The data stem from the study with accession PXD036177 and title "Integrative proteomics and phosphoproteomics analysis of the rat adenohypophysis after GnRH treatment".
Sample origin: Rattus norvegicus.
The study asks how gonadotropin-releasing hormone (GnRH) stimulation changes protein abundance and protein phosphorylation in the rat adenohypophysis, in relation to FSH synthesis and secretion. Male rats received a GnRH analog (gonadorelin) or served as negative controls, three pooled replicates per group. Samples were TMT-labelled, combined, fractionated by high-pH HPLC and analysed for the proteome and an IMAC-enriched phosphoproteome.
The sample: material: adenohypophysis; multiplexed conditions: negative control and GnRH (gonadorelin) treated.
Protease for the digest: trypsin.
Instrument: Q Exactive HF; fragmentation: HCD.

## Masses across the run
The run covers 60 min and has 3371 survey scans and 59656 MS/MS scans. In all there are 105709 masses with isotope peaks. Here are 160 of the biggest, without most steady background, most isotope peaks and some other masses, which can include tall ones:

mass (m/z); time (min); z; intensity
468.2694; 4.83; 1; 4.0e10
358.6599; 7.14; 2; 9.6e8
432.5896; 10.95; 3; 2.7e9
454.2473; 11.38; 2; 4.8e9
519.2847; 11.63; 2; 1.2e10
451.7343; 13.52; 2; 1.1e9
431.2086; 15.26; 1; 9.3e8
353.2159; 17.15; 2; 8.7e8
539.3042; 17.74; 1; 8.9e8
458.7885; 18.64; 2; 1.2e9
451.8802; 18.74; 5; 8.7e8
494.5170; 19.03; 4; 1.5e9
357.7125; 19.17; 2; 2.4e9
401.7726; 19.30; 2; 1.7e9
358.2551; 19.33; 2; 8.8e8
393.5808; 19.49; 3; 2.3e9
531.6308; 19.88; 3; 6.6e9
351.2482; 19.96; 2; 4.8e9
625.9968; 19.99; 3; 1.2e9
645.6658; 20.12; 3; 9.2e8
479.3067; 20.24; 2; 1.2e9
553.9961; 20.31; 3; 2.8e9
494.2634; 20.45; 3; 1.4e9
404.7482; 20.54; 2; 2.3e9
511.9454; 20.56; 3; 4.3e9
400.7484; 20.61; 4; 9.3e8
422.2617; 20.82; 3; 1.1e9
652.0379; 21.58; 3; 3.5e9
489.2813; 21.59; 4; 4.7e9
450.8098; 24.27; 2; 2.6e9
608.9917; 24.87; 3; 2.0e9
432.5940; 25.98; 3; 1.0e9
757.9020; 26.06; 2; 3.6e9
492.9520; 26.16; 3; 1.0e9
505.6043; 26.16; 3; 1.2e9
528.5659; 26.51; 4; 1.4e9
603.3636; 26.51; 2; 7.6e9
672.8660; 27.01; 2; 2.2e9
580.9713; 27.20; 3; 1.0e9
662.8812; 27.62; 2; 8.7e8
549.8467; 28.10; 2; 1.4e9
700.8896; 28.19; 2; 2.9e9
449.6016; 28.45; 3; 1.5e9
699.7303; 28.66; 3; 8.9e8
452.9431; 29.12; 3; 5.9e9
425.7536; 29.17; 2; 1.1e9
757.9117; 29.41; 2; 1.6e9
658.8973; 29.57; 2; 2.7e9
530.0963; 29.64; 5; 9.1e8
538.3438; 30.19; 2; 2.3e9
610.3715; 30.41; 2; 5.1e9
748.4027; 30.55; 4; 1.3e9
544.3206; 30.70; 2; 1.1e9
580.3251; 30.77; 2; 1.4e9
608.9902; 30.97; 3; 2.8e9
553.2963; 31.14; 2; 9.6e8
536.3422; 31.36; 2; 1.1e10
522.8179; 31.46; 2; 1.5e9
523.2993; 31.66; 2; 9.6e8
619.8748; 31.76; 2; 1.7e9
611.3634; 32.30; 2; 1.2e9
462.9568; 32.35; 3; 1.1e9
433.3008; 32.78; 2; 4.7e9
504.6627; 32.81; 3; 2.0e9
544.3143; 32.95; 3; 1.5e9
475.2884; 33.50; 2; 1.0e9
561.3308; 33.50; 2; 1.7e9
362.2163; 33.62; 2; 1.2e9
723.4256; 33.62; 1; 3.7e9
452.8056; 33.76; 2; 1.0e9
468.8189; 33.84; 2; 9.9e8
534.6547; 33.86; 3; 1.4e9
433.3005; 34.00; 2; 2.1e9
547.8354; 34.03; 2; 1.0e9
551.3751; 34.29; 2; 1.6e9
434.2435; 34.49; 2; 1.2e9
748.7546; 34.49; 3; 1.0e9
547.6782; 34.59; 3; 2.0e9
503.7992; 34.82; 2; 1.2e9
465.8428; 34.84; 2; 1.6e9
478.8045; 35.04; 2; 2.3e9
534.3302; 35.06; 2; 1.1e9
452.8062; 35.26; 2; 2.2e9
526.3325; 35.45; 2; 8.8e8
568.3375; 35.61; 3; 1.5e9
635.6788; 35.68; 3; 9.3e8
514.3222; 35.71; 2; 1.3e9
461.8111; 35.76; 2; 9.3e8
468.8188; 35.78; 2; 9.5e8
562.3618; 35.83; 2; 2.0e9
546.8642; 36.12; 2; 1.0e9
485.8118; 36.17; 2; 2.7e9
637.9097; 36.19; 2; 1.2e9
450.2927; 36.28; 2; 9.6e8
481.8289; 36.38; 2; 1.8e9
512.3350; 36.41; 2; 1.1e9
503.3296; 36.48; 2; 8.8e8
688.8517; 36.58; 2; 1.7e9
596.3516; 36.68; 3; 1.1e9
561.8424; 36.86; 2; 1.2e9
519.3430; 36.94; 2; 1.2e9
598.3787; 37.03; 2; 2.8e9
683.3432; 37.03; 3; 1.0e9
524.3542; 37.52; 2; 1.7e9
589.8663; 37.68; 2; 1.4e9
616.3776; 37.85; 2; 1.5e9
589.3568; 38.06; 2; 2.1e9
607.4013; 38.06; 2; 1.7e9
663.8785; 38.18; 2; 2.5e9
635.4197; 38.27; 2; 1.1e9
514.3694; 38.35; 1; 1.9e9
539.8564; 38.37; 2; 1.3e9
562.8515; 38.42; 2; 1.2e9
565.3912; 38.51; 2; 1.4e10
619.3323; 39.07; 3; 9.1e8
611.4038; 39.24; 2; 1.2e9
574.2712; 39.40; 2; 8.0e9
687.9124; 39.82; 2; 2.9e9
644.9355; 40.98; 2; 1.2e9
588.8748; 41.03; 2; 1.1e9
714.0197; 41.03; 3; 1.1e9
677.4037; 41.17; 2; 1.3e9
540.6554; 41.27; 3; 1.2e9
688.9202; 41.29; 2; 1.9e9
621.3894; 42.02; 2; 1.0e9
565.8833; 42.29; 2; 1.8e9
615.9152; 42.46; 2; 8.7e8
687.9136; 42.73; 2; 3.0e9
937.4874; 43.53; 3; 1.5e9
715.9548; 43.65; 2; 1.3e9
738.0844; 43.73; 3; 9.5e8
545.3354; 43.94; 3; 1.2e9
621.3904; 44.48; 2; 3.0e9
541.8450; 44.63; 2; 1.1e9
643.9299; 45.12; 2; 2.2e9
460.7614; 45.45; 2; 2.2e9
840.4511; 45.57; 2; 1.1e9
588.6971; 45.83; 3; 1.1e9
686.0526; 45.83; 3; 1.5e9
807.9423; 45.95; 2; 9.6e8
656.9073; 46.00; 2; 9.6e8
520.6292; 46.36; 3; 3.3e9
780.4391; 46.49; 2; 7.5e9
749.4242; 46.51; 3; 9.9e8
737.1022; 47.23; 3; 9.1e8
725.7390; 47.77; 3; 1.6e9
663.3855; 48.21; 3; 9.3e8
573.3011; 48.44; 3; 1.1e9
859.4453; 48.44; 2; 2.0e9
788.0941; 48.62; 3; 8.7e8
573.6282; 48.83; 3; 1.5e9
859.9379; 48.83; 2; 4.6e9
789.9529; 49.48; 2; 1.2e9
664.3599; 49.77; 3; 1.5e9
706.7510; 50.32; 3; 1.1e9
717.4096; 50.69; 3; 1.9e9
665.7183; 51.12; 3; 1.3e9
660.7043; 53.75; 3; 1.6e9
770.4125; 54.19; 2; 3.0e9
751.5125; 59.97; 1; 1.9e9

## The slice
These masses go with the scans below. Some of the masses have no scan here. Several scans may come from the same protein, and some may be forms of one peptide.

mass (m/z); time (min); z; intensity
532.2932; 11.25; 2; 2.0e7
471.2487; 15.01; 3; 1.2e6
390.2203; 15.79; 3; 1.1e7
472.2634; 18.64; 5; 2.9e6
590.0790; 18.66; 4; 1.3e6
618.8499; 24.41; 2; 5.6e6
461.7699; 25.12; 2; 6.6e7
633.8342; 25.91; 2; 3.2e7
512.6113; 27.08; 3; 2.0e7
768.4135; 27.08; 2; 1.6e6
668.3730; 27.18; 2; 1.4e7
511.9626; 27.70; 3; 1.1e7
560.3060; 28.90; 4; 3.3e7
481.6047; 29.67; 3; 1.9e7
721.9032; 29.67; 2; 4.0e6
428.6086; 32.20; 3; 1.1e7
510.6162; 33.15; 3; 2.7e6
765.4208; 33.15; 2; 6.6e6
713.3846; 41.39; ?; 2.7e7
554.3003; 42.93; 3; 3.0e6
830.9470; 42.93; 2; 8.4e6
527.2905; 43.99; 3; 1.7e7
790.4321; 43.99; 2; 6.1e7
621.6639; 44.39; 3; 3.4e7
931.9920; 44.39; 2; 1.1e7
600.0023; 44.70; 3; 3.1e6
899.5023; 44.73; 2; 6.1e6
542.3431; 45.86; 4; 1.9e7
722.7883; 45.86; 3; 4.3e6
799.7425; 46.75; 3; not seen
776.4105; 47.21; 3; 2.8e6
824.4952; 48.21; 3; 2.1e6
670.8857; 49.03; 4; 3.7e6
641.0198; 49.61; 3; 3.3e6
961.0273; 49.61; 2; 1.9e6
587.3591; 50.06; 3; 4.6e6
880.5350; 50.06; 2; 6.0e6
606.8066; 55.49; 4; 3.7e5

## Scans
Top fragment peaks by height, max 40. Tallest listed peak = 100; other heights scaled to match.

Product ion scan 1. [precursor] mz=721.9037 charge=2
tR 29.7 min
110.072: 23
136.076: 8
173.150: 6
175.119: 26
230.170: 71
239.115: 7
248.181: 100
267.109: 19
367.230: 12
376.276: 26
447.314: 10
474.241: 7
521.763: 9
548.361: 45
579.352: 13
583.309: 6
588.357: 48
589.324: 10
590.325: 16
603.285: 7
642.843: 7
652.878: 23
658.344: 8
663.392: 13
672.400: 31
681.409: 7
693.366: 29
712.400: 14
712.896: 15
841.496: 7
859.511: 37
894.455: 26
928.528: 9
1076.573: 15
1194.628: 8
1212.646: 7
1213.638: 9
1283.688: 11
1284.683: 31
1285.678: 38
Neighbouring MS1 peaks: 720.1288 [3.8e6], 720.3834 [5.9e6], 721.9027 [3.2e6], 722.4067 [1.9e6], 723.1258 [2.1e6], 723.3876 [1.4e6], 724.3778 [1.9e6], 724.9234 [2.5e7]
Peak identities: 175.119 is y1, 1076.573 is y10, 367.230 is b1, 521.763 is b8++, 583.309 is b3-H2O, 712.896 is parent-H2O++, 110.072 is Imm-H, 230.170 is whole tag
First choice: (+229.16)-HSFSAGPELLR
Assignment confidence: 90%
Source protein: ARFGEF family member 3 (Arfgef3, A0A8I5ZMK5)

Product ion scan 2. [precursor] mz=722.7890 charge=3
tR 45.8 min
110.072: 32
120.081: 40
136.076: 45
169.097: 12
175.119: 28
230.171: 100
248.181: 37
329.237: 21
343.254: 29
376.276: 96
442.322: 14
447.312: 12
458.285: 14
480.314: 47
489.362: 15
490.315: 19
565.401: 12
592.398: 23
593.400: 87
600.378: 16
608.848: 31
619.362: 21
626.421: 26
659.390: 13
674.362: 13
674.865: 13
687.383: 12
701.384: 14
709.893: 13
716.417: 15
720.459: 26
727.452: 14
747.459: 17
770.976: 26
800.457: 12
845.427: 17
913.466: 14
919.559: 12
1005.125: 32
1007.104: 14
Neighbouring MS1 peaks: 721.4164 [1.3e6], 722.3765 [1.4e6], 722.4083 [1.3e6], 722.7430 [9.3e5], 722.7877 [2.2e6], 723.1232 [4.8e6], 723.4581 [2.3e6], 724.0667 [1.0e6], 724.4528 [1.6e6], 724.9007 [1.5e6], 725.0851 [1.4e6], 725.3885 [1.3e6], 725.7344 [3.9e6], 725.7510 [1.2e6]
Peak identities: 376.276 is y1, 626.421 is y3, 720.459 is y8++, 919.559 is y12++, 329.237 is b1, 442.322 is b2, 727.452 is b5, 600.378 is b7++, 770.976 is b10++, 110.072 is Imm-H, 230.171 is whole tag
First choice: (+229.16)-VLVADK(+229.16)DLLDLHK(+229.16)
Assignment confidence: 98%
Source protein: Fibroblast growth factor (Acidic) intracellular binding protein, isoform CRA_d (Fibp, A6HZ60)

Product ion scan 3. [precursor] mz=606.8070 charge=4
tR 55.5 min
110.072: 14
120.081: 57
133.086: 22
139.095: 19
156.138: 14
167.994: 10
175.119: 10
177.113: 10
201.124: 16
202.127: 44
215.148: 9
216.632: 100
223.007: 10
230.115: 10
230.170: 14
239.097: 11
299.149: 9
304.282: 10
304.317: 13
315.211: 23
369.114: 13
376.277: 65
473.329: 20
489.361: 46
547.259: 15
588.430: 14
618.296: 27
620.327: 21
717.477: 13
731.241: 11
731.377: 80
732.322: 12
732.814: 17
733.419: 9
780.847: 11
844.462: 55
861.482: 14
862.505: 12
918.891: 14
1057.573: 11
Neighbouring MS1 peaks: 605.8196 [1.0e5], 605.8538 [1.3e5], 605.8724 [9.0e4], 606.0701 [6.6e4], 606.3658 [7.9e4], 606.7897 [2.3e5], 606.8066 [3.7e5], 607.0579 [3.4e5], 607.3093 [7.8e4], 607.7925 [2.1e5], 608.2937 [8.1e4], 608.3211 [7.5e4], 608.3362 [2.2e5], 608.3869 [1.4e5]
Peak identities: none
First choice: unknown

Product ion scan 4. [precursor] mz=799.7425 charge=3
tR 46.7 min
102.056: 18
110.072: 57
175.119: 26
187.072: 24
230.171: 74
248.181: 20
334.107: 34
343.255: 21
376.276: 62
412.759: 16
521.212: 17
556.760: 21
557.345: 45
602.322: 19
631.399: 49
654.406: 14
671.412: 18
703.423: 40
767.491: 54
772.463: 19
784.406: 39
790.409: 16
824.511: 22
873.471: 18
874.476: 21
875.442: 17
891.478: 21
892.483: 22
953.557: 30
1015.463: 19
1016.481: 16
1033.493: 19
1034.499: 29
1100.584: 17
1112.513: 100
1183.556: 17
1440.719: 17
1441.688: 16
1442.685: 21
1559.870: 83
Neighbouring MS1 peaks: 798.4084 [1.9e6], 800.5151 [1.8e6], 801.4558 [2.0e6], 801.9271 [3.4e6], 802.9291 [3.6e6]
Peak identities: 175.119 is y1, 1015.463 is y8, 1112.513 is y9, 556.760 is y9++, 1183.556 is y10, 343.255 is b1, 557.345 is b3, 654.406 is b4, 767.491 is b5, 824.511 is b6, 953.557 is b7, 1100.584 is b8, 334.107 is int(GEM(+15.99)), 102.056 is Imm-E, 110.072 is Imm-H, 230.171 is whole tag
First choice: (+229.16)-LVDPLGEM(+15.99)LAPSWEEHATR at M+1
Assignment confidence: 99%
Source protein: Phosphoacetylglucosamine mutase (Pgm3, A6I1U8)

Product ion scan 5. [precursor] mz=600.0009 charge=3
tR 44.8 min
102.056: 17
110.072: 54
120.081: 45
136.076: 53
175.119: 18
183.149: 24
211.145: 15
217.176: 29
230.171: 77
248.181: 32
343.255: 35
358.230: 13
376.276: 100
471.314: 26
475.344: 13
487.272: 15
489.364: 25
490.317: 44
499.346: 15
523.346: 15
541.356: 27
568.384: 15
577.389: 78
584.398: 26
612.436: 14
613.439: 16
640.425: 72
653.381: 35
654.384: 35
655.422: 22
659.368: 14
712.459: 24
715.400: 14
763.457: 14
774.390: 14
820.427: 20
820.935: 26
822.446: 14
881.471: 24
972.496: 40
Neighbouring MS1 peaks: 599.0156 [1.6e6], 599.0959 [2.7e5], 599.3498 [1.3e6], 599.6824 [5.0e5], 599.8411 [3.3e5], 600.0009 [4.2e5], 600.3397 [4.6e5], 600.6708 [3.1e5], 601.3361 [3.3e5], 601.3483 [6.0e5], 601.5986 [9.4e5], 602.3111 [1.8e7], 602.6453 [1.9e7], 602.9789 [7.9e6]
Peak identities: 175.119 is y1, 659.368 is y5, 358.230 is b1, 471.314 is b2, 584.398 is b3, 712.459 is b5, 102.056 is Imm-E, 230.171 is whole tag
First choice: (+229.16)-QLLAGPNTDLEELR
Assignment confidence: 90%
Source protein: TBC1 domain family, member 22a (Tbc1d22a, A0A8I5ZPV1)

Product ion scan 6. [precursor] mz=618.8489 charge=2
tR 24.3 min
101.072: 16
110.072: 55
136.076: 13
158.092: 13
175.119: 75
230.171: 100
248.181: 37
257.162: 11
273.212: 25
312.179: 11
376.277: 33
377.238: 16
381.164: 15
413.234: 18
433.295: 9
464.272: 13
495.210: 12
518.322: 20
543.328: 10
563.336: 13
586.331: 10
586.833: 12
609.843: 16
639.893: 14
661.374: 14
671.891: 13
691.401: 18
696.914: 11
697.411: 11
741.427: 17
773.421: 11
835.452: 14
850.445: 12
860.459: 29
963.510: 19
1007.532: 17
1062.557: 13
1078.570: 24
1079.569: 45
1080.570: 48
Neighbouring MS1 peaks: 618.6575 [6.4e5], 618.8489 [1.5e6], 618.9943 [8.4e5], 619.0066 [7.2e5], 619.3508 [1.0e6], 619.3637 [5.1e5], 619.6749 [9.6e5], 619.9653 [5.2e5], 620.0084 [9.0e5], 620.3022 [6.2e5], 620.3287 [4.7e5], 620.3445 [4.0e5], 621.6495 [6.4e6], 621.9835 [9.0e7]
Peak identities: 175.119 is y1, 773.421 is y7, 860.459 is y8, 377.238 is b1, 464.272 is b2, 563.336 is b3, 691.401 is b4, 835.452 is b6, 963.510 is b7, 158.092 is y1-NH3, 257.162 is y2-NH3, 609.843 is parent-H2O++, 101.072 is Imm-Q, 230.171 is whole tag
First choice: (+229.16)-FSVQGSQVR
Assignment confidence: 99%
Source protein: Amine oxidase (Q7TP38)

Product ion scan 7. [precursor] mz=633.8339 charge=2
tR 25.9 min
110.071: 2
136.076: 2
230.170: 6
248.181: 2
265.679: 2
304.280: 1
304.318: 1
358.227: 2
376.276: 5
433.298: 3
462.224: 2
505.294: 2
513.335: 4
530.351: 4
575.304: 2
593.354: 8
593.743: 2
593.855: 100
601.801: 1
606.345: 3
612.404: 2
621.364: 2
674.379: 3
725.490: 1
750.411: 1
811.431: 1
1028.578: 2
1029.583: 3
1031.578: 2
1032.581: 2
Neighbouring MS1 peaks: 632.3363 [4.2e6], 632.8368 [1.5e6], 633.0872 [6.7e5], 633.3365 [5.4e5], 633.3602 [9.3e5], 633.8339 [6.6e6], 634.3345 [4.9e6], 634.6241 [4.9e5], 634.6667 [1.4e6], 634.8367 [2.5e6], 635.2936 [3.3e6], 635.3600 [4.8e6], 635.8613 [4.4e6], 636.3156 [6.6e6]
Peak identities: none
First choice: no confident match

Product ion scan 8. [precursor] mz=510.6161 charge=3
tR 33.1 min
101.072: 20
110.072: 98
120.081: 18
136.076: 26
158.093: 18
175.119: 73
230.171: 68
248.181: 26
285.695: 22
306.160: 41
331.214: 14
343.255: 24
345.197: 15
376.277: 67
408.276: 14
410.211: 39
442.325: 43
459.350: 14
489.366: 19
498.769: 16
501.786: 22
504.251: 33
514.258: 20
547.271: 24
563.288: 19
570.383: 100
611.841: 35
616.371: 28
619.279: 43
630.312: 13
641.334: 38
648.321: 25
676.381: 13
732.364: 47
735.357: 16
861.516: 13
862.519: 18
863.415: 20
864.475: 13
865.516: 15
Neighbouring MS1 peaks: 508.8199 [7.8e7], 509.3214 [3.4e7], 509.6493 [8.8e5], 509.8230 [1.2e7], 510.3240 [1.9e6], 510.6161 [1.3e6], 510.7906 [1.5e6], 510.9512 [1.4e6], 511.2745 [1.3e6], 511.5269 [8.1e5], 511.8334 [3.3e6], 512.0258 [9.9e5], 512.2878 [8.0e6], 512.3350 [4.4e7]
Peak identities: 175.119 is y1, 504.251 is y4, 619.279 is y5, 732.364 is y6, 863.415 is y7, 343.255 is b1, 442.325 is b2, 570.383 is b3, 158.093 is y1-NH3, 101.072 is Imm-Q, 230.171 is whole tag
First choice: (+229.16)-IVQPMIDQSNR
Assignment confidence: 99%
Source protein: Meis homeobox 1 (Meis1, A0A8I6GI80)

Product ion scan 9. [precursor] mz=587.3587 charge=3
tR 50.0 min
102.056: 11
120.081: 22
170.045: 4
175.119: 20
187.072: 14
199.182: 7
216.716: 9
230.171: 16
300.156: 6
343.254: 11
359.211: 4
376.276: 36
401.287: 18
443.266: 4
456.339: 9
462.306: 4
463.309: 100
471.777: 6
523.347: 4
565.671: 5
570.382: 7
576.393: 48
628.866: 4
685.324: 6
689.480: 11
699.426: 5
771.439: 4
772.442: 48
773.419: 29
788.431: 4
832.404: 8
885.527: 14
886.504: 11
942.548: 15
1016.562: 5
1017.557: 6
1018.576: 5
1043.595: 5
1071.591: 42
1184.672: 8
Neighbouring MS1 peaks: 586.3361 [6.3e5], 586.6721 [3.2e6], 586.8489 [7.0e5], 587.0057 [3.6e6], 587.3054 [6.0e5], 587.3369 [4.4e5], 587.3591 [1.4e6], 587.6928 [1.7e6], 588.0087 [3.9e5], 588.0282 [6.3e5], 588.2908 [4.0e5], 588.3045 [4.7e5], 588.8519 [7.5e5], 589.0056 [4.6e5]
Peak identities: 376.276 is y1, 463.309 is y2, 576.393 is y3, 689.480 is y4, 343.254 is b1, 456.339 is b2, 570.382 is b3, 772.442 is b5, 885.527 is b6, 942.548 is b7, 1071.591 is b8, 1184.672 is b9, 1043.595 is a8, 187.072 is int(GE), 300.156 is int(LGE), 102.056 is Imm-E, 230.171 is whole tag
First choice: (+229.16)-LLNSDLGELISK(+229.16)
Assignment confidence: 99%
Source protein: Focal adhesion kinase 1 (Ptk2, O35346)

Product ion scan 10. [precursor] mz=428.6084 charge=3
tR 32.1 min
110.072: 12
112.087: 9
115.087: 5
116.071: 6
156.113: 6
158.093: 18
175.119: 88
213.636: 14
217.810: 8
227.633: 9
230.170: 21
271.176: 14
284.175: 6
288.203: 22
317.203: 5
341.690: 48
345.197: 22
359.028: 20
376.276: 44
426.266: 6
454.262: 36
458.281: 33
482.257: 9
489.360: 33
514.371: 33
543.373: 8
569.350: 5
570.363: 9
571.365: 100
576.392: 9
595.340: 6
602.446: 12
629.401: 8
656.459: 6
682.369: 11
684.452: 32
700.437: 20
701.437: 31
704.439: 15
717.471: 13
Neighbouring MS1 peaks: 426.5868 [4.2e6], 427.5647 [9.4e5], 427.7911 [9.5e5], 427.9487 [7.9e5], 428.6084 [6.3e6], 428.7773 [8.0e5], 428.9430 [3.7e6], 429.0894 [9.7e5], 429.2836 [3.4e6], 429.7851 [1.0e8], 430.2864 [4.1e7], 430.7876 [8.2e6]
Peak identities: 376.276 is y1, 489.360 is y2, 602.446 is y3, 717.471 is y4, 317.203 is b1, 454.262 is b2, 227.633 is b2++, 284.175 is b3++, 682.369 is b4, 341.690 is b4++, 700.437 is y4-NH3, 426.266 is a2, 110.072 is Imm-H, 230.170 is whole tag
First choice: (+229.16)-SHLDLLK(+229.16)
Assignment confidence: 65%
Next best: (+229.16)-SHLDLIK(+229.16) (30%)
Source protein: ARFGEF family member 3 (Arfgef3, A0A8I5ZMK5)

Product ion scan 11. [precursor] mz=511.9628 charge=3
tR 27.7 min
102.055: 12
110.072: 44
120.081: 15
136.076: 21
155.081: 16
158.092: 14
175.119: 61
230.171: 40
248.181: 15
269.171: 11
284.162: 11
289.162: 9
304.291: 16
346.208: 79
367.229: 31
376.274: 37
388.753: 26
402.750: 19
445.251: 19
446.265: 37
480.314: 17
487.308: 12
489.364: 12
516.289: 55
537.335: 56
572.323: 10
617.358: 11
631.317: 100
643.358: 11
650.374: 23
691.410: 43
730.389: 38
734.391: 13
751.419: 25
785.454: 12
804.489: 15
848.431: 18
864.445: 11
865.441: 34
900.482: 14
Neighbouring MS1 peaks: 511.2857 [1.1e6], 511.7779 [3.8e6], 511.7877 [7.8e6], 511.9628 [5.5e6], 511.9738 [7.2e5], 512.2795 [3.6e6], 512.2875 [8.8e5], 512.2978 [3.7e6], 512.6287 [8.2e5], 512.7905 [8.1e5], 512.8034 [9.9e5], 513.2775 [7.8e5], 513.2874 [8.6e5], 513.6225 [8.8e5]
Peak identities: 175.119 is y1, 445.251 is y4, 516.289 is y5, 631.317 is y6, 730.389 is y7, 900.482 is y9, 367.229 is b1, 480.314 is b2, 537.335 is b3, 269.171 is b3++, 691.410 is b5, 346.208 is b5++, 804.489 is b6, 402.750 is b6++, 158.092 is y1-NH3, 155.081 is int(GP), 110.072 is Imm-H, 230.171 is whole tag
First choice: (+229.16)-HLGPGLVDAAQAR
Assignment confidence: 99%
Source protein: Amine oxidase (Q7TP38)

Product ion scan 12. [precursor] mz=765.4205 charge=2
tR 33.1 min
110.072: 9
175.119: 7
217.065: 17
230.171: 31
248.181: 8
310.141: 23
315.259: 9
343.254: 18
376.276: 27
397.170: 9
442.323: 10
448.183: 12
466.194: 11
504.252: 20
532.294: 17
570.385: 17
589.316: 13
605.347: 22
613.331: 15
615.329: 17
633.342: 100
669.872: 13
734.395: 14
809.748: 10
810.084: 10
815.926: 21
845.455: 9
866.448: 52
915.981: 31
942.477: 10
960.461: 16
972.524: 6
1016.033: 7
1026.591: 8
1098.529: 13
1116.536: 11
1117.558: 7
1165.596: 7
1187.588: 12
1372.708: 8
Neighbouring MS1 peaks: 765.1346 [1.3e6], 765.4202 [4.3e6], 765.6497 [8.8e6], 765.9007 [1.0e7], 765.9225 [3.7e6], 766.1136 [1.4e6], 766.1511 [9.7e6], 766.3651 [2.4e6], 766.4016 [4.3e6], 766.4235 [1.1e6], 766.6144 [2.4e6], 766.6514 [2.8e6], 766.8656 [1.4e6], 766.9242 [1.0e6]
Same neutral mass as scan 8, at another charge and at about the same time. Recurring here: that scan's b1, b2, b3, y1 and y4.
Peak identities: 175.119 is y1, 504.252 is y4, 310.141 is y5++, 960.461 is y8, 1187.588 is y10, 343.254 is b1, 442.323 is b2, 570.385 is b3, 1026.591 is b7, 315.259 is a1, 230.171 is whole tag
First choice: (+229.16)-IVQPMIDQSNR
Assignment confidence: 99%
Source protein: Meis homeobox 1 (Meis1, A0A8I6GI80)
Apparently also in the isolation window: (+229.16)-STGGTPPDSSLVTYELHSRPEQDK(+229.16), 4+, precursor 765.65. Ions: 376.276 is y1, 532.294 is b4, 633.342 is b5, 845.455 is y5, 942.477 is b8, 1116.536 is b10

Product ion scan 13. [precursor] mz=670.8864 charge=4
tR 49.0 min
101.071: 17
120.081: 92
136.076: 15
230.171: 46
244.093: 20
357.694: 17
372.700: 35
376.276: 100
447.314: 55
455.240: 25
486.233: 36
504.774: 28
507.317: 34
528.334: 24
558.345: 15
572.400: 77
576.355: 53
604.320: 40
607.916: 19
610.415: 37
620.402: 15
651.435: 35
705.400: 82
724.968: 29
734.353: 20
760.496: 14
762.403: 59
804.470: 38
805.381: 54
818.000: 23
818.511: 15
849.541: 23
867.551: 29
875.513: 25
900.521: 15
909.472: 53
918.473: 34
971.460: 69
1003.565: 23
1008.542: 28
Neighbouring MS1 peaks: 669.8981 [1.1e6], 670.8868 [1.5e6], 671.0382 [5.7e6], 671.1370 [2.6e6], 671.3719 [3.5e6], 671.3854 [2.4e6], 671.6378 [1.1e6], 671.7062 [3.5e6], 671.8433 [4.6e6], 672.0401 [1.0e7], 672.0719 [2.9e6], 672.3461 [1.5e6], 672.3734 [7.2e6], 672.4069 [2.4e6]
Peak identities: 376.276 is y1, 572.400 is y3, 607.916 is y7++, 651.435 is y8++, 724.968 is y9++, 818.000 is y11++, 734.353 is b4, 805.381 is b5, 918.473 is b6, 101.071 is Imm-Q, 120.081 is Imm-F, 230.171 is whole tag
First choice: (+229.16)-LAC(+57.02)C(+57.02)ALQDAFSATLK(+229.16)PVK(+229.16)
Assignment confidence: 99%
Source protein: ARFGEF family member 3 (Arfgef3, A0A8I5ZMK5)

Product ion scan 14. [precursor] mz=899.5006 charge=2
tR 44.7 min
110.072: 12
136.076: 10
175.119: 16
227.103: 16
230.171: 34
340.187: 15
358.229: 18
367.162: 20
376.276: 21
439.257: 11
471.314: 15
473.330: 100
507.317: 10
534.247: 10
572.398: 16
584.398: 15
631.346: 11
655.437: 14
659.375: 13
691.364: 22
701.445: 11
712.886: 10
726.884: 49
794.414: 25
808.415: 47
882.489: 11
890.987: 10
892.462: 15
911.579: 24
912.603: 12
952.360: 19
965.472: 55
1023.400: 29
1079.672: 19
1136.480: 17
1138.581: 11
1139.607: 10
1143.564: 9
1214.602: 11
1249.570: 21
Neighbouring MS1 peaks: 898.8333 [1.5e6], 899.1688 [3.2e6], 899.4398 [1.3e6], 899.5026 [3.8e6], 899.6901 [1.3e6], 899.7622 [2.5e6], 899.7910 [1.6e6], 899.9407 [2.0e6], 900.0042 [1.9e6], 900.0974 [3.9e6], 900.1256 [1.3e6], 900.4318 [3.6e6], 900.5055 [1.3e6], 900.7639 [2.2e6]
Same neutral mass as scan 5, at another charge and at about the same time. The peaks in common include scan 5's b1, b2, b3, y1 and y5.
Peak identities: 175.119 is y1, 659.375 is y5, 1143.564 is y10, 1214.602 is y11, 358.229 is b1, 471.314 is b2, 584.398 is b3, 655.437 is b4, 890.987 is parent-NH3++, 230.171 is whole tag
First choice: (+229.16)-QLLAGPNTDLEELR
Assignment confidence: 90%
Source protein: TBC1 domain family, member 22a (Tbc1d22a, A0A8I5ZPV1)
Apparently also in the isolation window: (+229.16)-QC(+57.02)IYGNPEGTVLLAC(+57.02)EEAQC(+57.02)R, 3+, precursor 899.76. Ions: 534.247 is y4, 631.346 is b3, 952.360 is y7, 965.472 is b6, 1023.400 is y8, 1136.480 is y9, 1249.570 is y10

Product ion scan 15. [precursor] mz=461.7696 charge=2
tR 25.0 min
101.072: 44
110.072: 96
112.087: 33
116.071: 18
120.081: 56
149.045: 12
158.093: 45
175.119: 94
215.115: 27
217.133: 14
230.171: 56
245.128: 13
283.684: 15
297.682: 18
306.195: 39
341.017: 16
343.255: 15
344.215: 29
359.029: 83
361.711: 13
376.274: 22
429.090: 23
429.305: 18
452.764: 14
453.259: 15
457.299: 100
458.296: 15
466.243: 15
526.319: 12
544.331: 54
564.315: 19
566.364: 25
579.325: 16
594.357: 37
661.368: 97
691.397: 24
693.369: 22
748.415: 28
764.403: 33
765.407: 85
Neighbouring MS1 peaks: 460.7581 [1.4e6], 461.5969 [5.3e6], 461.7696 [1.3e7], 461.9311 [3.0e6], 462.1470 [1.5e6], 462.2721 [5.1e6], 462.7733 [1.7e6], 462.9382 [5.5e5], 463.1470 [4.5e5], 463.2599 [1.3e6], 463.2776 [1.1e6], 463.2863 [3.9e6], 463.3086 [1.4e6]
Peak identities: 175.119 is y1, 466.243 is y4, 579.325 is y5, 344.215 is b2, 457.299 is b3, 544.331 is b4, 691.397 is b5, 748.415 is b6, 158.093 is y1-NH3, 215.115 is y2-NH3, 526.319 is b4-H2O, 429.305 is a3, 452.764 is parent-H2O++, 453.259 is parent-NH3++, 112.087 is Imm-R-NH3, 120.081 is Imm-F, 230.171 is whole tag
First choice: (+229.16)-GGISFGR
Assignment confidence: 99%
Source protein: Astrotactin-2 (Astn2, A0A096MK06)

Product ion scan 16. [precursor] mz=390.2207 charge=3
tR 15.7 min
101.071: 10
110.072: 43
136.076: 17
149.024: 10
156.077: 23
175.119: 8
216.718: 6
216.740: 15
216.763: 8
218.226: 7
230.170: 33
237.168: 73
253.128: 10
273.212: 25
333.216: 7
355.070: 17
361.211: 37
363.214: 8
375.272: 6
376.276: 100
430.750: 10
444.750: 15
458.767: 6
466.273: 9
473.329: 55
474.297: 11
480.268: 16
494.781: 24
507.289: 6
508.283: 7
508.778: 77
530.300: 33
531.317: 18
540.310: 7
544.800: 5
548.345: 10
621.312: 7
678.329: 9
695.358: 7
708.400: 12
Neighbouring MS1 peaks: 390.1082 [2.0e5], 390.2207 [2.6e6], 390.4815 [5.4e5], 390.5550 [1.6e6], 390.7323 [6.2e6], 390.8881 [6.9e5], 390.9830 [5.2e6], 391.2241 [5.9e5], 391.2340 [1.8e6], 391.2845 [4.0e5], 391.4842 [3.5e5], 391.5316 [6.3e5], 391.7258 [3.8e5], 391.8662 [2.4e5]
Peak identities: 156.077 is y1, 253.128 is y2, 695.358 is y6, 361.211 is b1, 474.297 is b2, 531.317 is b3, 458.767 is b6++, 507.289 is b7++, 621.312 is y5-NH3, 678.329 is y6-NH3, 333.216 is a1, 101.071 is Imm-Q, 110.072 is Imm-H, 230.170 is whole tag
First choice: (+229.16)-MLGQTRPH
Assignment confidence: 99%
Source protein: Focal adhesion kinase 1 (Ptk2, O35346)

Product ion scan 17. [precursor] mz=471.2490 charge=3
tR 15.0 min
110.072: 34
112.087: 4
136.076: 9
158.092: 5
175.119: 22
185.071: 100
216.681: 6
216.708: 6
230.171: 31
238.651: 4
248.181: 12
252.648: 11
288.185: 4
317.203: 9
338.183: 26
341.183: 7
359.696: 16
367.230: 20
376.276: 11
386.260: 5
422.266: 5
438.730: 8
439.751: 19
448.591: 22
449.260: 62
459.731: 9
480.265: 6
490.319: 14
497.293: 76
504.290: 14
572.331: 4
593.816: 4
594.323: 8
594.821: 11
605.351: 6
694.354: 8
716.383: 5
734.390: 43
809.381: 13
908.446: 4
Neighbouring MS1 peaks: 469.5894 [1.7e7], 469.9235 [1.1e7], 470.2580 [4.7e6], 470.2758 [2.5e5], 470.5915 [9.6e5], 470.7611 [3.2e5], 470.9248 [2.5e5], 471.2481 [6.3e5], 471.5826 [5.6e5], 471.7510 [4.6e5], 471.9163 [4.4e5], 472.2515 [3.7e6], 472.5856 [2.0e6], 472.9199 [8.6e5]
Peak identities: 175.119 is y1, 338.183 is y2, 694.354 is y5, 809.381 is y6, 908.446 is y7, 367.230 is b1, 504.290 is b2, 252.648 is b2++, 359.696 is b4++, 480.265 is b6++, 158.092 is y1-NH3, 110.072 is Imm-H, 112.087 is Imm-R-NH3, 136.076 is Imm-Y, 230.171 is whole tag
First choice: (+229.16)-HHVDLQDYR
Assignment confidence: 99%
Source protein: Protein kintoun (Dnaaf2, Q5FVL7)

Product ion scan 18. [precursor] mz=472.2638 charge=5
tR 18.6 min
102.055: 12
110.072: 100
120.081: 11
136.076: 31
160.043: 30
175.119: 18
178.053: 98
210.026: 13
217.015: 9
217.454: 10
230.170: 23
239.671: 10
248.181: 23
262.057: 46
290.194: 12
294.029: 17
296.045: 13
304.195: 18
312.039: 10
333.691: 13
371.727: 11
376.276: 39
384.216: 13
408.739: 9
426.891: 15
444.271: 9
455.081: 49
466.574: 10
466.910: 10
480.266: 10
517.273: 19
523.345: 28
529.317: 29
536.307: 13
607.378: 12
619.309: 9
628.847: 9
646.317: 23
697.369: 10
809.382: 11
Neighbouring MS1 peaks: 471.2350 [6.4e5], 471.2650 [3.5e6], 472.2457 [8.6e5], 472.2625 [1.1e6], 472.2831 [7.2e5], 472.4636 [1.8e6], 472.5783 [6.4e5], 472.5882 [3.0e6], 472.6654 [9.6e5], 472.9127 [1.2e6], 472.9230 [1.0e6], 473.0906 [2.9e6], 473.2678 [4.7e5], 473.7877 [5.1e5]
Peak identities: 376.276 is y1, 523.345 is y2, 529.317 is b3, 333.691 is b4++, 384.216 is b5++, 628.847 is b10-H2O++, 102.055 is Imm-E, 110.072 is Imm-H, 120.081 is Imm-F, 230.170 is whole tag
First choice: (+229.16)-VAEHTLGTVHTHNAHFK(+229.16)
Assignment confidence: 90%
Source protein: Amine oxidase (Q7TP38)

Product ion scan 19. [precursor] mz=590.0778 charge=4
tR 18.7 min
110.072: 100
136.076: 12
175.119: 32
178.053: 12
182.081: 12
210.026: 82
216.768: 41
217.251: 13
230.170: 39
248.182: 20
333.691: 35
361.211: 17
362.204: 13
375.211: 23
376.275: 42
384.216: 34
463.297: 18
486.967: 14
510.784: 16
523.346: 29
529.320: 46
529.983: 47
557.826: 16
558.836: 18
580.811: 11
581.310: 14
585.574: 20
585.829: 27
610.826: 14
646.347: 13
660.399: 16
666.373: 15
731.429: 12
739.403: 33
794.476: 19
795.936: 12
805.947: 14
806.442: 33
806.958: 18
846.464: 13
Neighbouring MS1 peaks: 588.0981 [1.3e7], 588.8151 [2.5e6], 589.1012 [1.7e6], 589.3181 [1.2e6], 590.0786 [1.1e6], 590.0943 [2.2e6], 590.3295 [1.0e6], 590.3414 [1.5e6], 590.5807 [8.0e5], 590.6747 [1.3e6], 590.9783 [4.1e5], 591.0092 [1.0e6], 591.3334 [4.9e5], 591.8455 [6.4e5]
The same neutral mass as scan 18, at another charge and at about the same time. Shared peaks include that scan's b3, b4++, b5++, y1 and y2.
Peak identities: 376.275 is y1, 523.346 is y2, 660.399 is y3, 731.429 is y4, 610.826 is y8++, 739.403 is y11++, 795.936 is y12++, 846.464 is y13++, 529.320 is b3, 666.373 is b4, 333.691 is b4++, 384.216 is b5++, 375.211 is b5-H2O++, 510.784 is b8-H2O++, 585.574 is parent-H2O++++, 585.829 is parent-NH3++++, 110.072 is Imm-H, 230.170 is whole tag
First choice: (+229.16)-VAEHTLGTVHTHNAHFK(+229.16)
Assignment confidence: 99%
Source protein: Amine oxidase (Q7TP38)

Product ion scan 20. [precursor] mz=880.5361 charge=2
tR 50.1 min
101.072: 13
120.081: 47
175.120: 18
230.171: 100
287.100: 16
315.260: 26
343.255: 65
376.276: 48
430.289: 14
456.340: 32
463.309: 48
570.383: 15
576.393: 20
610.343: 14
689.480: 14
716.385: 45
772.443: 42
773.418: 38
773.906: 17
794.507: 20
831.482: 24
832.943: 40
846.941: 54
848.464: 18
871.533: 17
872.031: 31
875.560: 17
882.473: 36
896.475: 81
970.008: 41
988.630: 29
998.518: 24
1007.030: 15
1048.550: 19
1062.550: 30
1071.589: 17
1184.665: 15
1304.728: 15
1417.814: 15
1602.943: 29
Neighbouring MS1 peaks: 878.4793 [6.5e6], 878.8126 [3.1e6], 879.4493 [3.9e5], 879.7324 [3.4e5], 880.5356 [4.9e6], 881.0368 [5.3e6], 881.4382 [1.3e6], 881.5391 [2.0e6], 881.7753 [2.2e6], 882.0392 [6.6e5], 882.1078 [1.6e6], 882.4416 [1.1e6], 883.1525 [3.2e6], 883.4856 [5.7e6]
Same neutral mass as scan 9, at another charge and at about the same time. The peaks in common include scan 9's b3, b5, b8, b9, y1, y2, y3 and y4.
Peak identities: 376.276 is y1, 463.309 is y2, 576.393 is y3, 689.480 is y4, 988.630 is y7, 1304.728 is y10, 1417.814 is y11, 343.255 is b1, 456.340 is b2, 570.383 is b3, 772.443 is b5, 1071.589 is b8, 1184.665 is b9, 315.260 is a1, 871.533 is parent-H2O++, 230.171 is whole tag, 872.031 is parent-H2O++ M+1
First choice: (+229.16)-LLNSDLGELISK(+229.16)
Assignment confidence: 99%
Source protein: Focal adhesion kinase 1 (Ptk2, O35346)

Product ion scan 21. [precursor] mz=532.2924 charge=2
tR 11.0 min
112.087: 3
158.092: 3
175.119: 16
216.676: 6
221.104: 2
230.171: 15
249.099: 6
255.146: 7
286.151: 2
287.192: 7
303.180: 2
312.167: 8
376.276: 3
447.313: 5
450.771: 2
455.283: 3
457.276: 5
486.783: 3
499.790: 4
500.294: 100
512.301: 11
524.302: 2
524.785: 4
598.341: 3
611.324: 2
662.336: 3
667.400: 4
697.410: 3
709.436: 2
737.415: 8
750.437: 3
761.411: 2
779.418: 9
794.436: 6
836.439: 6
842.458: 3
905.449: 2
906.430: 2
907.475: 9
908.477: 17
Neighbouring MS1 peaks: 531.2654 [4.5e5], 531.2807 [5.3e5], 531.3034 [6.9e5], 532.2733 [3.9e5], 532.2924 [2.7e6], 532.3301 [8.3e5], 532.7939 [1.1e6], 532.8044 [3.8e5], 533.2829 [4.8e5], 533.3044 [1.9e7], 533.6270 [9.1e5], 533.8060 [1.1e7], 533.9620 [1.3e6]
Peak identities: 175.119 is y1, 303.180 is y2, 287.192 is b1, 662.336 is b4, 761.411 is b5, 158.092 is y1-NH3, 286.151 is y2-NH3, 598.341 is b4-CH4SO, 697.410 is b5-CH4SO, 500.294 is parent-CH4SO++, 112.087 is Imm-R-NH3, 230.171 is whole tag
First choice: (+229.16)-GM(+15.99)EVVQR
Assignment confidence: 90%
Source protein: Peptidylprolyl isomerase domain and WD repeat-containing protein 1 (Ppwd1, A6I5F6)

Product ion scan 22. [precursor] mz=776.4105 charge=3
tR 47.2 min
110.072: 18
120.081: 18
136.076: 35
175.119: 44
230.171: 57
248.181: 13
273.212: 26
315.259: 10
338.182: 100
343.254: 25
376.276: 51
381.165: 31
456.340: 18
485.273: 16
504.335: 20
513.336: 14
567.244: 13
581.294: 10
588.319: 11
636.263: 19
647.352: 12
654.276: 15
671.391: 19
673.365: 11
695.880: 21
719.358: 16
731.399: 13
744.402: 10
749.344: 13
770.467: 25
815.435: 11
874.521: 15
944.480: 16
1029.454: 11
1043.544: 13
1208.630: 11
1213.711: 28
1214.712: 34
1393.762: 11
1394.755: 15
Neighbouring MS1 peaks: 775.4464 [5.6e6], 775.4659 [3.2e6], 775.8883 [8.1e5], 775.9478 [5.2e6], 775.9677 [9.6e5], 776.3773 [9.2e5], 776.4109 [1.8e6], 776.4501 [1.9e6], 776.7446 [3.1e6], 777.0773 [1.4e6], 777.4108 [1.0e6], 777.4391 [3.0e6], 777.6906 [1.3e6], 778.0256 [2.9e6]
Peak identities: 376.276 is y1, 513.336 is y2, 673.365 is y3, 744.402 is y4, 815.435 is y5, 944.480 is y6, 1043.544 is y7, 647.352 is y9++, 695.880 is y10++, 731.399 is y11++, 381.165 is b1, 567.244 is b2, 654.276 is b3, 636.263 is b3-H2O, 749.344 is b4-H2O, 110.072 is Imm-H, 230.171 is whole tag
First choice: (+229.16)-C(+47.98)WSLVAPHLVEAAC(+57.02)HK(+229.16)
Assignment confidence: 90%
Source protein: ARFGEF family member 3 (Arfgef3, A0A8I5ZMK5)

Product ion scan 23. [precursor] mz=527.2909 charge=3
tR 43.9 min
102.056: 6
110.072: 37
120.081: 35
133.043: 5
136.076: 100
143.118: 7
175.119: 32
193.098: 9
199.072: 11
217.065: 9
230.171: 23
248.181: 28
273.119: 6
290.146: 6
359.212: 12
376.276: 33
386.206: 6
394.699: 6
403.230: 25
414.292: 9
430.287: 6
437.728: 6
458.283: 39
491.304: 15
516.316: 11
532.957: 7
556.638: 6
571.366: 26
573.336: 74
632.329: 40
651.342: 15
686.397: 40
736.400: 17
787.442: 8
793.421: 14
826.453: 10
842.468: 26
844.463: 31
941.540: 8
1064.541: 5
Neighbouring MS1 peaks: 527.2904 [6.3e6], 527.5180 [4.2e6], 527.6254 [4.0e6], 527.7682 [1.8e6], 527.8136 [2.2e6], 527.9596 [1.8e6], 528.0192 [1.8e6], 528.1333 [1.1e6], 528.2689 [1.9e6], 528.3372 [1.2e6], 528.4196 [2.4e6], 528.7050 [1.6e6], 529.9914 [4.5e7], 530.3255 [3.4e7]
Peak identities: 175.119 is y1, 290.146 is y2, 403.230 is y3, 516.316 is y4, 573.336 is y5, 736.400 is y6, 793.421 is y7, 359.212 is b1, 458.283 is b2, 571.366 is b3, 686.397 is b4, 787.442 is b5, 844.463 is b6, 1064.541 is b8, 273.119 is y2-NH3, 386.206 is y3-NH3, 826.453 is b6-H2O, 430.287 is a2, 102.056 is Imm-E, 136.076 is Imm-Y, 230.171 is whole tag
First choice: (+229.16)-EVIDTGYGILDR
Assignment confidence: 99%
Source protein: Protein canopy homolog 3 (Cnpy3, G3V828)

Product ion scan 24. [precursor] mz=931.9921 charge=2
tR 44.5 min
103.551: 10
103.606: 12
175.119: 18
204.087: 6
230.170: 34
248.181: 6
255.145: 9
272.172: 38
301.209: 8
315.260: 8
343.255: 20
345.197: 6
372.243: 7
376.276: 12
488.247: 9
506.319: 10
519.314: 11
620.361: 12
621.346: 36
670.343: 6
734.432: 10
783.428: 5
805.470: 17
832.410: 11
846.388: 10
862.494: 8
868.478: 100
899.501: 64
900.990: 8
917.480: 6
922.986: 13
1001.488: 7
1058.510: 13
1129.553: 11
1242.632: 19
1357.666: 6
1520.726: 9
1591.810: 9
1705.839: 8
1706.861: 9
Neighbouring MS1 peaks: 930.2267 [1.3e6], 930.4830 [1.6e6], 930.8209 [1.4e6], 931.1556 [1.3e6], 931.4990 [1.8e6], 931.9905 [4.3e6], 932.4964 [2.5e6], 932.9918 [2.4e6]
Peak identities: 175.119 is y1, 272.172 is y2, 488.247 is y4, 1001.488 is y9, 1058.510 is y10, 1129.553 is y11, 1242.632 is y12, 1357.666 is y13, 1520.726 is y14, 343.255 is b1, 506.319 is b2, 621.346 is b3, 734.432 is b4, 805.470 is b5, 862.494 is b6, 1591.810 is b13, 255.145 is y2-NH3, 315.260 is a1, 922.986 is parent-H2O++, 230.170 is whole tag
First choice: (+229.16)-LYDLAGPSSLESEPR
Assignment confidence: 99%
Source protein: ARFGEF family member 3 (Arfgef3, A0A8I5ZMK5)

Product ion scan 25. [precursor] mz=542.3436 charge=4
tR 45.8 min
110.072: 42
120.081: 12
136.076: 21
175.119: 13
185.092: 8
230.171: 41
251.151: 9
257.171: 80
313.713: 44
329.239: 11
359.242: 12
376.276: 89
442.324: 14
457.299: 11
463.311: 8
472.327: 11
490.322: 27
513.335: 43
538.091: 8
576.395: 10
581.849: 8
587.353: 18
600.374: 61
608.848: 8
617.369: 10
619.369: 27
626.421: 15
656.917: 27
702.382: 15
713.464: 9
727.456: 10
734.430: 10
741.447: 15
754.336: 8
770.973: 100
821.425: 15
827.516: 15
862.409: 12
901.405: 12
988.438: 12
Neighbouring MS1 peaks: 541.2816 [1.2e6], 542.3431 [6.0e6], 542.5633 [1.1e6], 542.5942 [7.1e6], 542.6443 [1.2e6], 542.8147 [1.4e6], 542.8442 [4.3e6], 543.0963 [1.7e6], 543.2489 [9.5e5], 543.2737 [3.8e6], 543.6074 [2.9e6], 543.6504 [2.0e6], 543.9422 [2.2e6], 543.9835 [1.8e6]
The same neutral mass as scan 2, at another charge and at about the same time. Recurring here: scan 2's b1, b2, b5, b7++, b10++, y1 and y3.
Peak identities: 376.276 is y1, 513.335 is y2, 257.171 is y2++, 626.421 is y3, 313.713 is y3++, 741.447 is y4, 329.239 is b1, 442.324 is b2, 727.456 is b5, 600.374 is b7++, 656.917 is b8++, 713.464 is b9++, 770.973 is b10++, 827.516 is b11++, 538.091 is parent-NH3++++, 251.151 is int(LH), 110.072 is Imm-H, 230.171 is whole tag
First choice: (+229.16)-VLVADK(+229.16)DLLDLHK(+229.16)
Assignment confidence: 99%
Source protein: Fibroblast growth factor (Acidic) intracellular binding protein, isoform CRA_d (Fibp, A6HZ60)

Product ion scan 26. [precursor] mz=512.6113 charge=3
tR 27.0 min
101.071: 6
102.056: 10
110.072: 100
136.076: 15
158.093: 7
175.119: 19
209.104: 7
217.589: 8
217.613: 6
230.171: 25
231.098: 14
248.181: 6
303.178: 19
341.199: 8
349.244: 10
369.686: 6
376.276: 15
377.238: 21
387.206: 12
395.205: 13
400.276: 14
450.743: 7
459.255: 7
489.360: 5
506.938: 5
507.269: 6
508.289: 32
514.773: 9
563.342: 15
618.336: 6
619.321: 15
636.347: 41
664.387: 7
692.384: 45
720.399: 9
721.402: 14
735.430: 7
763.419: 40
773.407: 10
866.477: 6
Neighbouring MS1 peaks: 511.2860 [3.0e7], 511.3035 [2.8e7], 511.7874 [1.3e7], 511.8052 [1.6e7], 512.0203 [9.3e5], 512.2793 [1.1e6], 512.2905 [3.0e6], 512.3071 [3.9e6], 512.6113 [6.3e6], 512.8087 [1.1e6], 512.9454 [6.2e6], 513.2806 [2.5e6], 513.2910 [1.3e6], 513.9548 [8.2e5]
Peak identities: 175.119 is y1, 395.205 is y3, 508.289 is y4, 636.347 is y5, 773.407 is y6, 387.206 is y6++, 400.276 is b2, 563.342 is b3, 692.384 is b4, 763.419 is b5, 450.743 is b6++, 514.773 is b7++, 158.093 is y1-NH3, 619.321 is y5-NH3, 664.387 is a4, 735.430 is a5, 506.938 is parent-NH3+++, 209.104 is int(AH), 101.071 is Imm-Q, 102.056 is Imm-E, 110.072 is Imm-H, 136.076 is Imm-Y, 230.171 is whole tag, 507.269 is parent-NH3+++ M+1
First choice: (+229.16)-GLYEAHQLYGR
Assignment confidence: 99%
Source protein: Glutathione hydrolase 7 (Ggt7, Q99MZ4)

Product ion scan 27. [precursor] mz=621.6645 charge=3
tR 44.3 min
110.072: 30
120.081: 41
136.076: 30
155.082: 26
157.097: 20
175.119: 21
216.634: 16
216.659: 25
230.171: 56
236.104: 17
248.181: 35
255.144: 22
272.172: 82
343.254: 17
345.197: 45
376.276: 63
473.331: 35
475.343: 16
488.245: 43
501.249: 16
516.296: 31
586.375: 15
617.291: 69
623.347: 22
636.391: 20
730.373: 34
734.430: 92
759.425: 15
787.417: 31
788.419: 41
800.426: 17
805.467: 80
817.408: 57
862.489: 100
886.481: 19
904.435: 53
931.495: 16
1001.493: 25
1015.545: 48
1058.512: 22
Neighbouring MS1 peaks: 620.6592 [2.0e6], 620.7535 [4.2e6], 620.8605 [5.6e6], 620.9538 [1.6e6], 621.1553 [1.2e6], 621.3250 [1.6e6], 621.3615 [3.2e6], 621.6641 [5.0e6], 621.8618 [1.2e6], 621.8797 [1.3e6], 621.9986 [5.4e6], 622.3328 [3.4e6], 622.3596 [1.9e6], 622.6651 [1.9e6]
The same neutral mass as scan 24, in a different charge state and at about the same time. Shared peaks include scan 24's b4, b5, b6, y1, y2, y4, y9 and y10.
Peak identities: 175.119 is y1, 272.172 is y2, 488.245 is y4, 617.291 is y5, 730.373 is y6, 817.408 is y7, 904.435 is y8, 1001.493 is y9, 501.249 is y9++, 1058.512 is y10, 343.254 is b1, 734.430 is b4, 805.467 is b5, 862.489 is b6, 255.144 is y2-NH3, 155.082 is int(GP), 136.076 is Imm-Y, 230.171 is whole tag
First choice: (+229.16)-LYDLAGPSSLESEPR
Assignment confidence: 99%
Source protein: ARFGEF family member 3 (Arfgef3, A0A8I5ZMK5)

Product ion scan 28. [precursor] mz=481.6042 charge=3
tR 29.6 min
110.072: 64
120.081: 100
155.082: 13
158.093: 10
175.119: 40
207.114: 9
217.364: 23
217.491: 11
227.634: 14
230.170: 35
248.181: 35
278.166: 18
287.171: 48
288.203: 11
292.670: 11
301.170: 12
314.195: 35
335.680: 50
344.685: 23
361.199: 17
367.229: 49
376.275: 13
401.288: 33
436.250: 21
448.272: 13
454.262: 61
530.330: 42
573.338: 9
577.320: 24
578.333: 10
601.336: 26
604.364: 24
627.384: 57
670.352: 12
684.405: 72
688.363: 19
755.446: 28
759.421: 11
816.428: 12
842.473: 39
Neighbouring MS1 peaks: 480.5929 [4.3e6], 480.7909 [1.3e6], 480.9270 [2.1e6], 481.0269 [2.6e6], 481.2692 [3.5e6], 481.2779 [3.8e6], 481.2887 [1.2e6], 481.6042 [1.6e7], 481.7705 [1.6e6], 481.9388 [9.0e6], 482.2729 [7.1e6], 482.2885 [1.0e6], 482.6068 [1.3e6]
Peak identities: 175.119 is y1, 288.203 is y2, 401.288 is y3, 530.330 is y4, 627.384 is y5, 314.195 is y5++, 684.405 is y6, 755.446 is y7, 842.473 is y8, 367.229 is b1, 454.262 is b2, 227.634 is b2++, 601.336 is b3, 301.170 is b3++, 688.363 is b4, 344.685 is b4++, 816.428 is b6, 158.093 is y1-NH3, 436.250 is b2-H2O, 670.352 is b4-H2O, 335.680 is b4-H2O++, 573.338 is a3, 155.082 is int(GP), 110.072 is Imm-H, 120.081 is Imm-F, 230.170 is whole tag
First choice: (+229.16)-HSFSAGPELLR
Assignment confidence: 99%
Source protein: ARFGEF family member 3 (Arfgef3, A0A8I5ZMK5)

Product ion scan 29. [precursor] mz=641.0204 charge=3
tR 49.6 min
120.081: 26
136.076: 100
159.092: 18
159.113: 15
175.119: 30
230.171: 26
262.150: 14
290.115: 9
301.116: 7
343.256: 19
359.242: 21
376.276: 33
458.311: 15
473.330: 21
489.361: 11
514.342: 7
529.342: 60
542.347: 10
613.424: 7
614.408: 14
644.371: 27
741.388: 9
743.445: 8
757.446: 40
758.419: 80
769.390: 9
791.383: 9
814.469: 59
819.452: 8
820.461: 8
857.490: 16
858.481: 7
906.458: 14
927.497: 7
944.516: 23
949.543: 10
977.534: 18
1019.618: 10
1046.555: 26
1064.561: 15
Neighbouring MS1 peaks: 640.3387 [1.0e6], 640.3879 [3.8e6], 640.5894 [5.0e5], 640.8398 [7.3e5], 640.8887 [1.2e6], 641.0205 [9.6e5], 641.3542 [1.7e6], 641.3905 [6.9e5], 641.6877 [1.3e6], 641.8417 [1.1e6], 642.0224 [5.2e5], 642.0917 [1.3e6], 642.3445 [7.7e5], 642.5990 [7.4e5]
Peak identities: 175.119 is y1, 359.242 is y3, 458.311 is y4, 644.371 is y6, 758.419 is y7, 857.490 is y8, 944.516 is y9, 343.256 is b1, 529.342 is b2, 757.446 is b4, 814.469 is b5, 977.534 is b6, 1064.561 is b7, 741.388 is y7-NH3, 927.497 is y9-NH3, 1046.555 is b7-H2O, 949.543 is a6, 301.116 is int(NDA), 136.076 is Imm-Y, 159.092 is Imm-W, 230.171 is whole tag
First choice: (+229.16)-LWLDGYSVNDAVALR
Assignment confidence: 99%
Source protein: Fibroblast growth factor (Acidic) intracellular binding protein, isoform CRA_d (Fibp, A6HZ60)

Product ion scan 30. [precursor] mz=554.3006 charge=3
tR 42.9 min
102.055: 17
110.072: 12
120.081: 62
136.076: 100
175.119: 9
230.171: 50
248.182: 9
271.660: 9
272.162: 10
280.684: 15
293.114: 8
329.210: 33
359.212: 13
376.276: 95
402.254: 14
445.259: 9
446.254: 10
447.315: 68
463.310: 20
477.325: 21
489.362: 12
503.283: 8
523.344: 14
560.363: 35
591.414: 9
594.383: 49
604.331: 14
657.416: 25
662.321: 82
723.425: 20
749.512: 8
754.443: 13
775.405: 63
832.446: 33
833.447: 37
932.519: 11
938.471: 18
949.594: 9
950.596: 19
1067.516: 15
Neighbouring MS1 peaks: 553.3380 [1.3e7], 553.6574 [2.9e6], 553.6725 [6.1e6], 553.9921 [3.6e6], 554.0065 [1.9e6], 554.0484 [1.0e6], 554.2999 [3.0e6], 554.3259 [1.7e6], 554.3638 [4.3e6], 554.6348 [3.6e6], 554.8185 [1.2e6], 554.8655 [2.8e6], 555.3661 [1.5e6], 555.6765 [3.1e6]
Peak identities: 376.276 is y1, 447.315 is y2, 594.383 is y3, 723.425 is y4, 662.321 is b4, 775.405 is b5, 938.471 is b6, 1067.516 is b7, 293.114 is int(YE), 102.055 is Imm-E, 120.081 is Imm-F, 136.076 is Imm-Y, 230.171 is whole tag
First choice: (+229.16)-TDTDLYEFAK(+229.16)
Assignment confidence: 99%
Source protein: Peptidylprolyl isomerase domain and WD repeat-containing protein 1 (Ppwd1, A6I5F6)

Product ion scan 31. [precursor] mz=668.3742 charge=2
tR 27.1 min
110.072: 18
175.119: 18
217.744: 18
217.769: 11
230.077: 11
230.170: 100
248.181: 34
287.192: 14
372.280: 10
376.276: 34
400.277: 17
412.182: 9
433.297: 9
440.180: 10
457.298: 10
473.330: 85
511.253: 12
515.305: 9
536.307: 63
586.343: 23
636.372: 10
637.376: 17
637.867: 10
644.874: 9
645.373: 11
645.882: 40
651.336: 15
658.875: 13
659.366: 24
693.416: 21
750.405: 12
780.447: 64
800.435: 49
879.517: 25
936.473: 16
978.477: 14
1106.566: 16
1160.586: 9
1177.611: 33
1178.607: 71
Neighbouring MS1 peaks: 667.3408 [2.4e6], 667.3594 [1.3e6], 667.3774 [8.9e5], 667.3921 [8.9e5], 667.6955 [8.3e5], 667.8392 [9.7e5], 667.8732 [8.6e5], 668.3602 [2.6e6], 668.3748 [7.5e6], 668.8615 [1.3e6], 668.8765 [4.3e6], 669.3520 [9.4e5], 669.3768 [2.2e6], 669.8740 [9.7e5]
Peak identities: 376.276 is y1, 536.307 is y2, 651.336 is y3, 750.405 is y4, 936.473 is y6, 287.192 is b1, 400.277 is b2, 457.298 is b3, 586.343 is b4, 800.435 is b6, 372.280 is a2, 659.366 is parent-H2O++, 230.170 is whole tag
First choice: (+229.16)-GLGEVDC(+57.02)K(+229.16)
Assignment confidence: 99%
Source protein: ARFGEF family member 3 (Arfgef3, A0A8I5ZMK5)

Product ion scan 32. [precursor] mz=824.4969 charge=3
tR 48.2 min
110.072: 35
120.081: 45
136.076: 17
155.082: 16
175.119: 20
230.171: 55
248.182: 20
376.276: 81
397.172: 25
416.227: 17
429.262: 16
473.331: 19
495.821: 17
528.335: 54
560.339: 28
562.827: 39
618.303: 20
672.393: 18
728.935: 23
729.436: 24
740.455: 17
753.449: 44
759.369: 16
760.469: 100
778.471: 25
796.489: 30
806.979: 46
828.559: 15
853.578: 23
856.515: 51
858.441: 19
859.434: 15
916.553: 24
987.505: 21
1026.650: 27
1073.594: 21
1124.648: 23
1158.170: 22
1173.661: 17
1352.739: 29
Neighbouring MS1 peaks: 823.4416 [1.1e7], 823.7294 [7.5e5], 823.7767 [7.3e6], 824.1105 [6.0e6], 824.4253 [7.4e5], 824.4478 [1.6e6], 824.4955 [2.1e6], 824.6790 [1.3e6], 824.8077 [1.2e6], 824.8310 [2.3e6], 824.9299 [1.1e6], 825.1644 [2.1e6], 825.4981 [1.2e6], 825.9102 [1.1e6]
Peak identities: 376.276 is y1, 760.469 is y5, 916.553 is y7, 618.303 is b3, 1173.661 is b6, 672.393 is b8++, 728.935 is b9++, 778.471 is b10++, 806.979 is b11++, 856.515 is b12++, 230.171 is whole tag, 729.436 is b9++ M+1
First choice: (+229.16)-SWDTK(+229.16)PGLLVGVPGMVK(+229.16)
Assignment confidence: 99%
Source protein: Glutathione hydrolase 7 (Ggt7, Q99MZ4)

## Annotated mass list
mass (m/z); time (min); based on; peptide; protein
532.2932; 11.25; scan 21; (+229.16)-GM(+15.99)EVVQR; Ppwd1
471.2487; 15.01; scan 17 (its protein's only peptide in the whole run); (+229.16)-HHVDLQDYR; Dnaaf2 (rests on one peptide)
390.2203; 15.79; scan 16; (+229.16)-MLGQTRPH; Ptk2
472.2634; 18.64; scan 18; (+229.16)-VAEHTLGTVHTHNAHFK(+229.16); Amine oxidase (Q7TP38)
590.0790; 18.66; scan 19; (+229.16)-VAEHTLGTVHTHNAHFK(+229.16); Amine oxidase (Q7TP38)
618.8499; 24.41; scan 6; (+229.16)-FSVQGSQVR; Amine oxidase (Q7TP38)
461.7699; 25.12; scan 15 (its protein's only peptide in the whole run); (+229.16)-GGISFGR; Astn2 (rests on one peptide)
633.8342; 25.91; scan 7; not assigned; -
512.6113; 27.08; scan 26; (+229.16)-GLYEAHQLYGR; Ggt7
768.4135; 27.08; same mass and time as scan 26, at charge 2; (+229.16)-GLYEAHQLYGR; Ggt7
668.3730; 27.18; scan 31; (+229.16)-GLGEVDC(+57.02)K(+229.16); Arfgef3
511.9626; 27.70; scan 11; (+229.16)-HLGPGLVDAAQAR; Amine oxidase (Q7TP38)
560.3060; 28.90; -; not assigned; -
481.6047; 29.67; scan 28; (+229.16)-HSFSAGPELLR; Arfgef3
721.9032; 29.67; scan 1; (+229.16)-HSFSAGPELLR; Arfgef3
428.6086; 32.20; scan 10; (+229.16)-SHLDLLK(+229.16) (I or L uncertain); Arfgef3
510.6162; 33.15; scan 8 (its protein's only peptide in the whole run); (+229.16)-IVQPMIDQSNR; Meis1 (rests on one peptide)
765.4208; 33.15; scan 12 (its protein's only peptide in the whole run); (+229.16)-IVQPMIDQSNR; Meis1 (rests on one peptide)
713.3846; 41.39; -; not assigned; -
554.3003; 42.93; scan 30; (+229.16)-TDTDLYEFAK(+229.16); Ppwd1
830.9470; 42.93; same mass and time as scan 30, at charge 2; (+229.16)-TDTDLYEFAK(+229.16); Ppwd1
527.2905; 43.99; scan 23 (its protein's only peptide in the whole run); (+229.16)-EVIDTGYGILDR; Cnpy3 (rests on one peptide)
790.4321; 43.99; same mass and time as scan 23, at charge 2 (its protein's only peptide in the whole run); (+229.16)-EVIDTGYGILDR; Cnpy3 (rests on one peptide)
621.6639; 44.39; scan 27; (+229.16)-LYDLAGPSSLESEPR; Arfgef3
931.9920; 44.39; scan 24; (+229.16)-LYDLAGPSSLESEPR; Arfgef3
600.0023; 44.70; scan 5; (+229.16)-QLLAGPNTDLEELR; Tbc1d22a
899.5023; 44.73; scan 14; (+229.16)-QLLAGPNTDLEELR; Tbc1d22a
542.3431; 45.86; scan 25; (+229.16)-VLVADK(+229.16)DLLDLHK(+229.16); Fibp
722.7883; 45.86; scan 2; (+229.16)-VLVADK(+229.16)DLLDLHK(+229.16); Fibp
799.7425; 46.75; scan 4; (+229.16)-LVDPLGEM(+15.99)LAPSWEEHATR at M+1; Pgm3
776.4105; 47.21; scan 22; (+229.16)-C(+47.98)WSLVAPHLVEAAC(+57.02)HK(+229.16); Arfgef3
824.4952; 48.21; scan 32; (+229.16)-SWDTK(+229.16)PGLLVGVPGMVK(+229.16); Ggt7
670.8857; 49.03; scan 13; (+229.16)-LAC(+57.02)C(+57.02)ALQDAFSATLK(+229.16)PVK(+229.16); Arfgef3
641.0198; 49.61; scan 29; (+229.16)-LWLDGYSVNDAVALR; Fibp
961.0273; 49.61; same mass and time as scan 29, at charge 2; (+229.16)-LWLDGYSVNDAVALR; Fibp
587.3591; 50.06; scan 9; (+229.16)-LLNSDLGELISK(+229.16); Ptk2
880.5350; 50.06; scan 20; (+229.16)-LLNSDLGELISK(+229.16); Ptk2
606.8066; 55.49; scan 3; not assigned; -

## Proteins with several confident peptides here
- Scans 1, 10, 13, 22, 24, 27, 28 and 31: 6 peptides of ARFGEF family member 3 (Arfgef3, A0A8I5ZMK5). These scans cover residues 376-390, 399-405, 1202-1217, 1360-1367, 1602-1619 and 2072-2082 of its 2171 residues.
- Scans 2, 25 and 29: 2 peptides of Fibroblast growth factor (Acidic) intracellular binding protein, isoform CRA_d (Fibp, A6HZ60). These scans cover residues 22-36 and 246-258 of its 364 residues.
- Scans 6, 11, 18 and 19: 3 peptides of Amine oxidase (Q7TP38). These scans cover residues 286-298, 690-698 and 878-894 of its 1640 residues.
- Scans 9, 16 and 20: 2 peptides of Focal adhesion kinase 1 (Ptk2, O35346). These scans cover residues 992-1003 and 1048-1055 of its 1055 residues.
- Scans 21 and 30: 2 peptides of Peptidylprolyl isomerase domain and WD repeat-containing protein 1 (Ppwd1, A6I5F6). These scans cover residues 269-278 and 615-621 of its 646 residues.
- Scans 26 and 32: 2 peptides of Glutathione hydrolase 7 (Ggt7, Q99MZ4). These scans cover residues 221-248 of its 662 residues.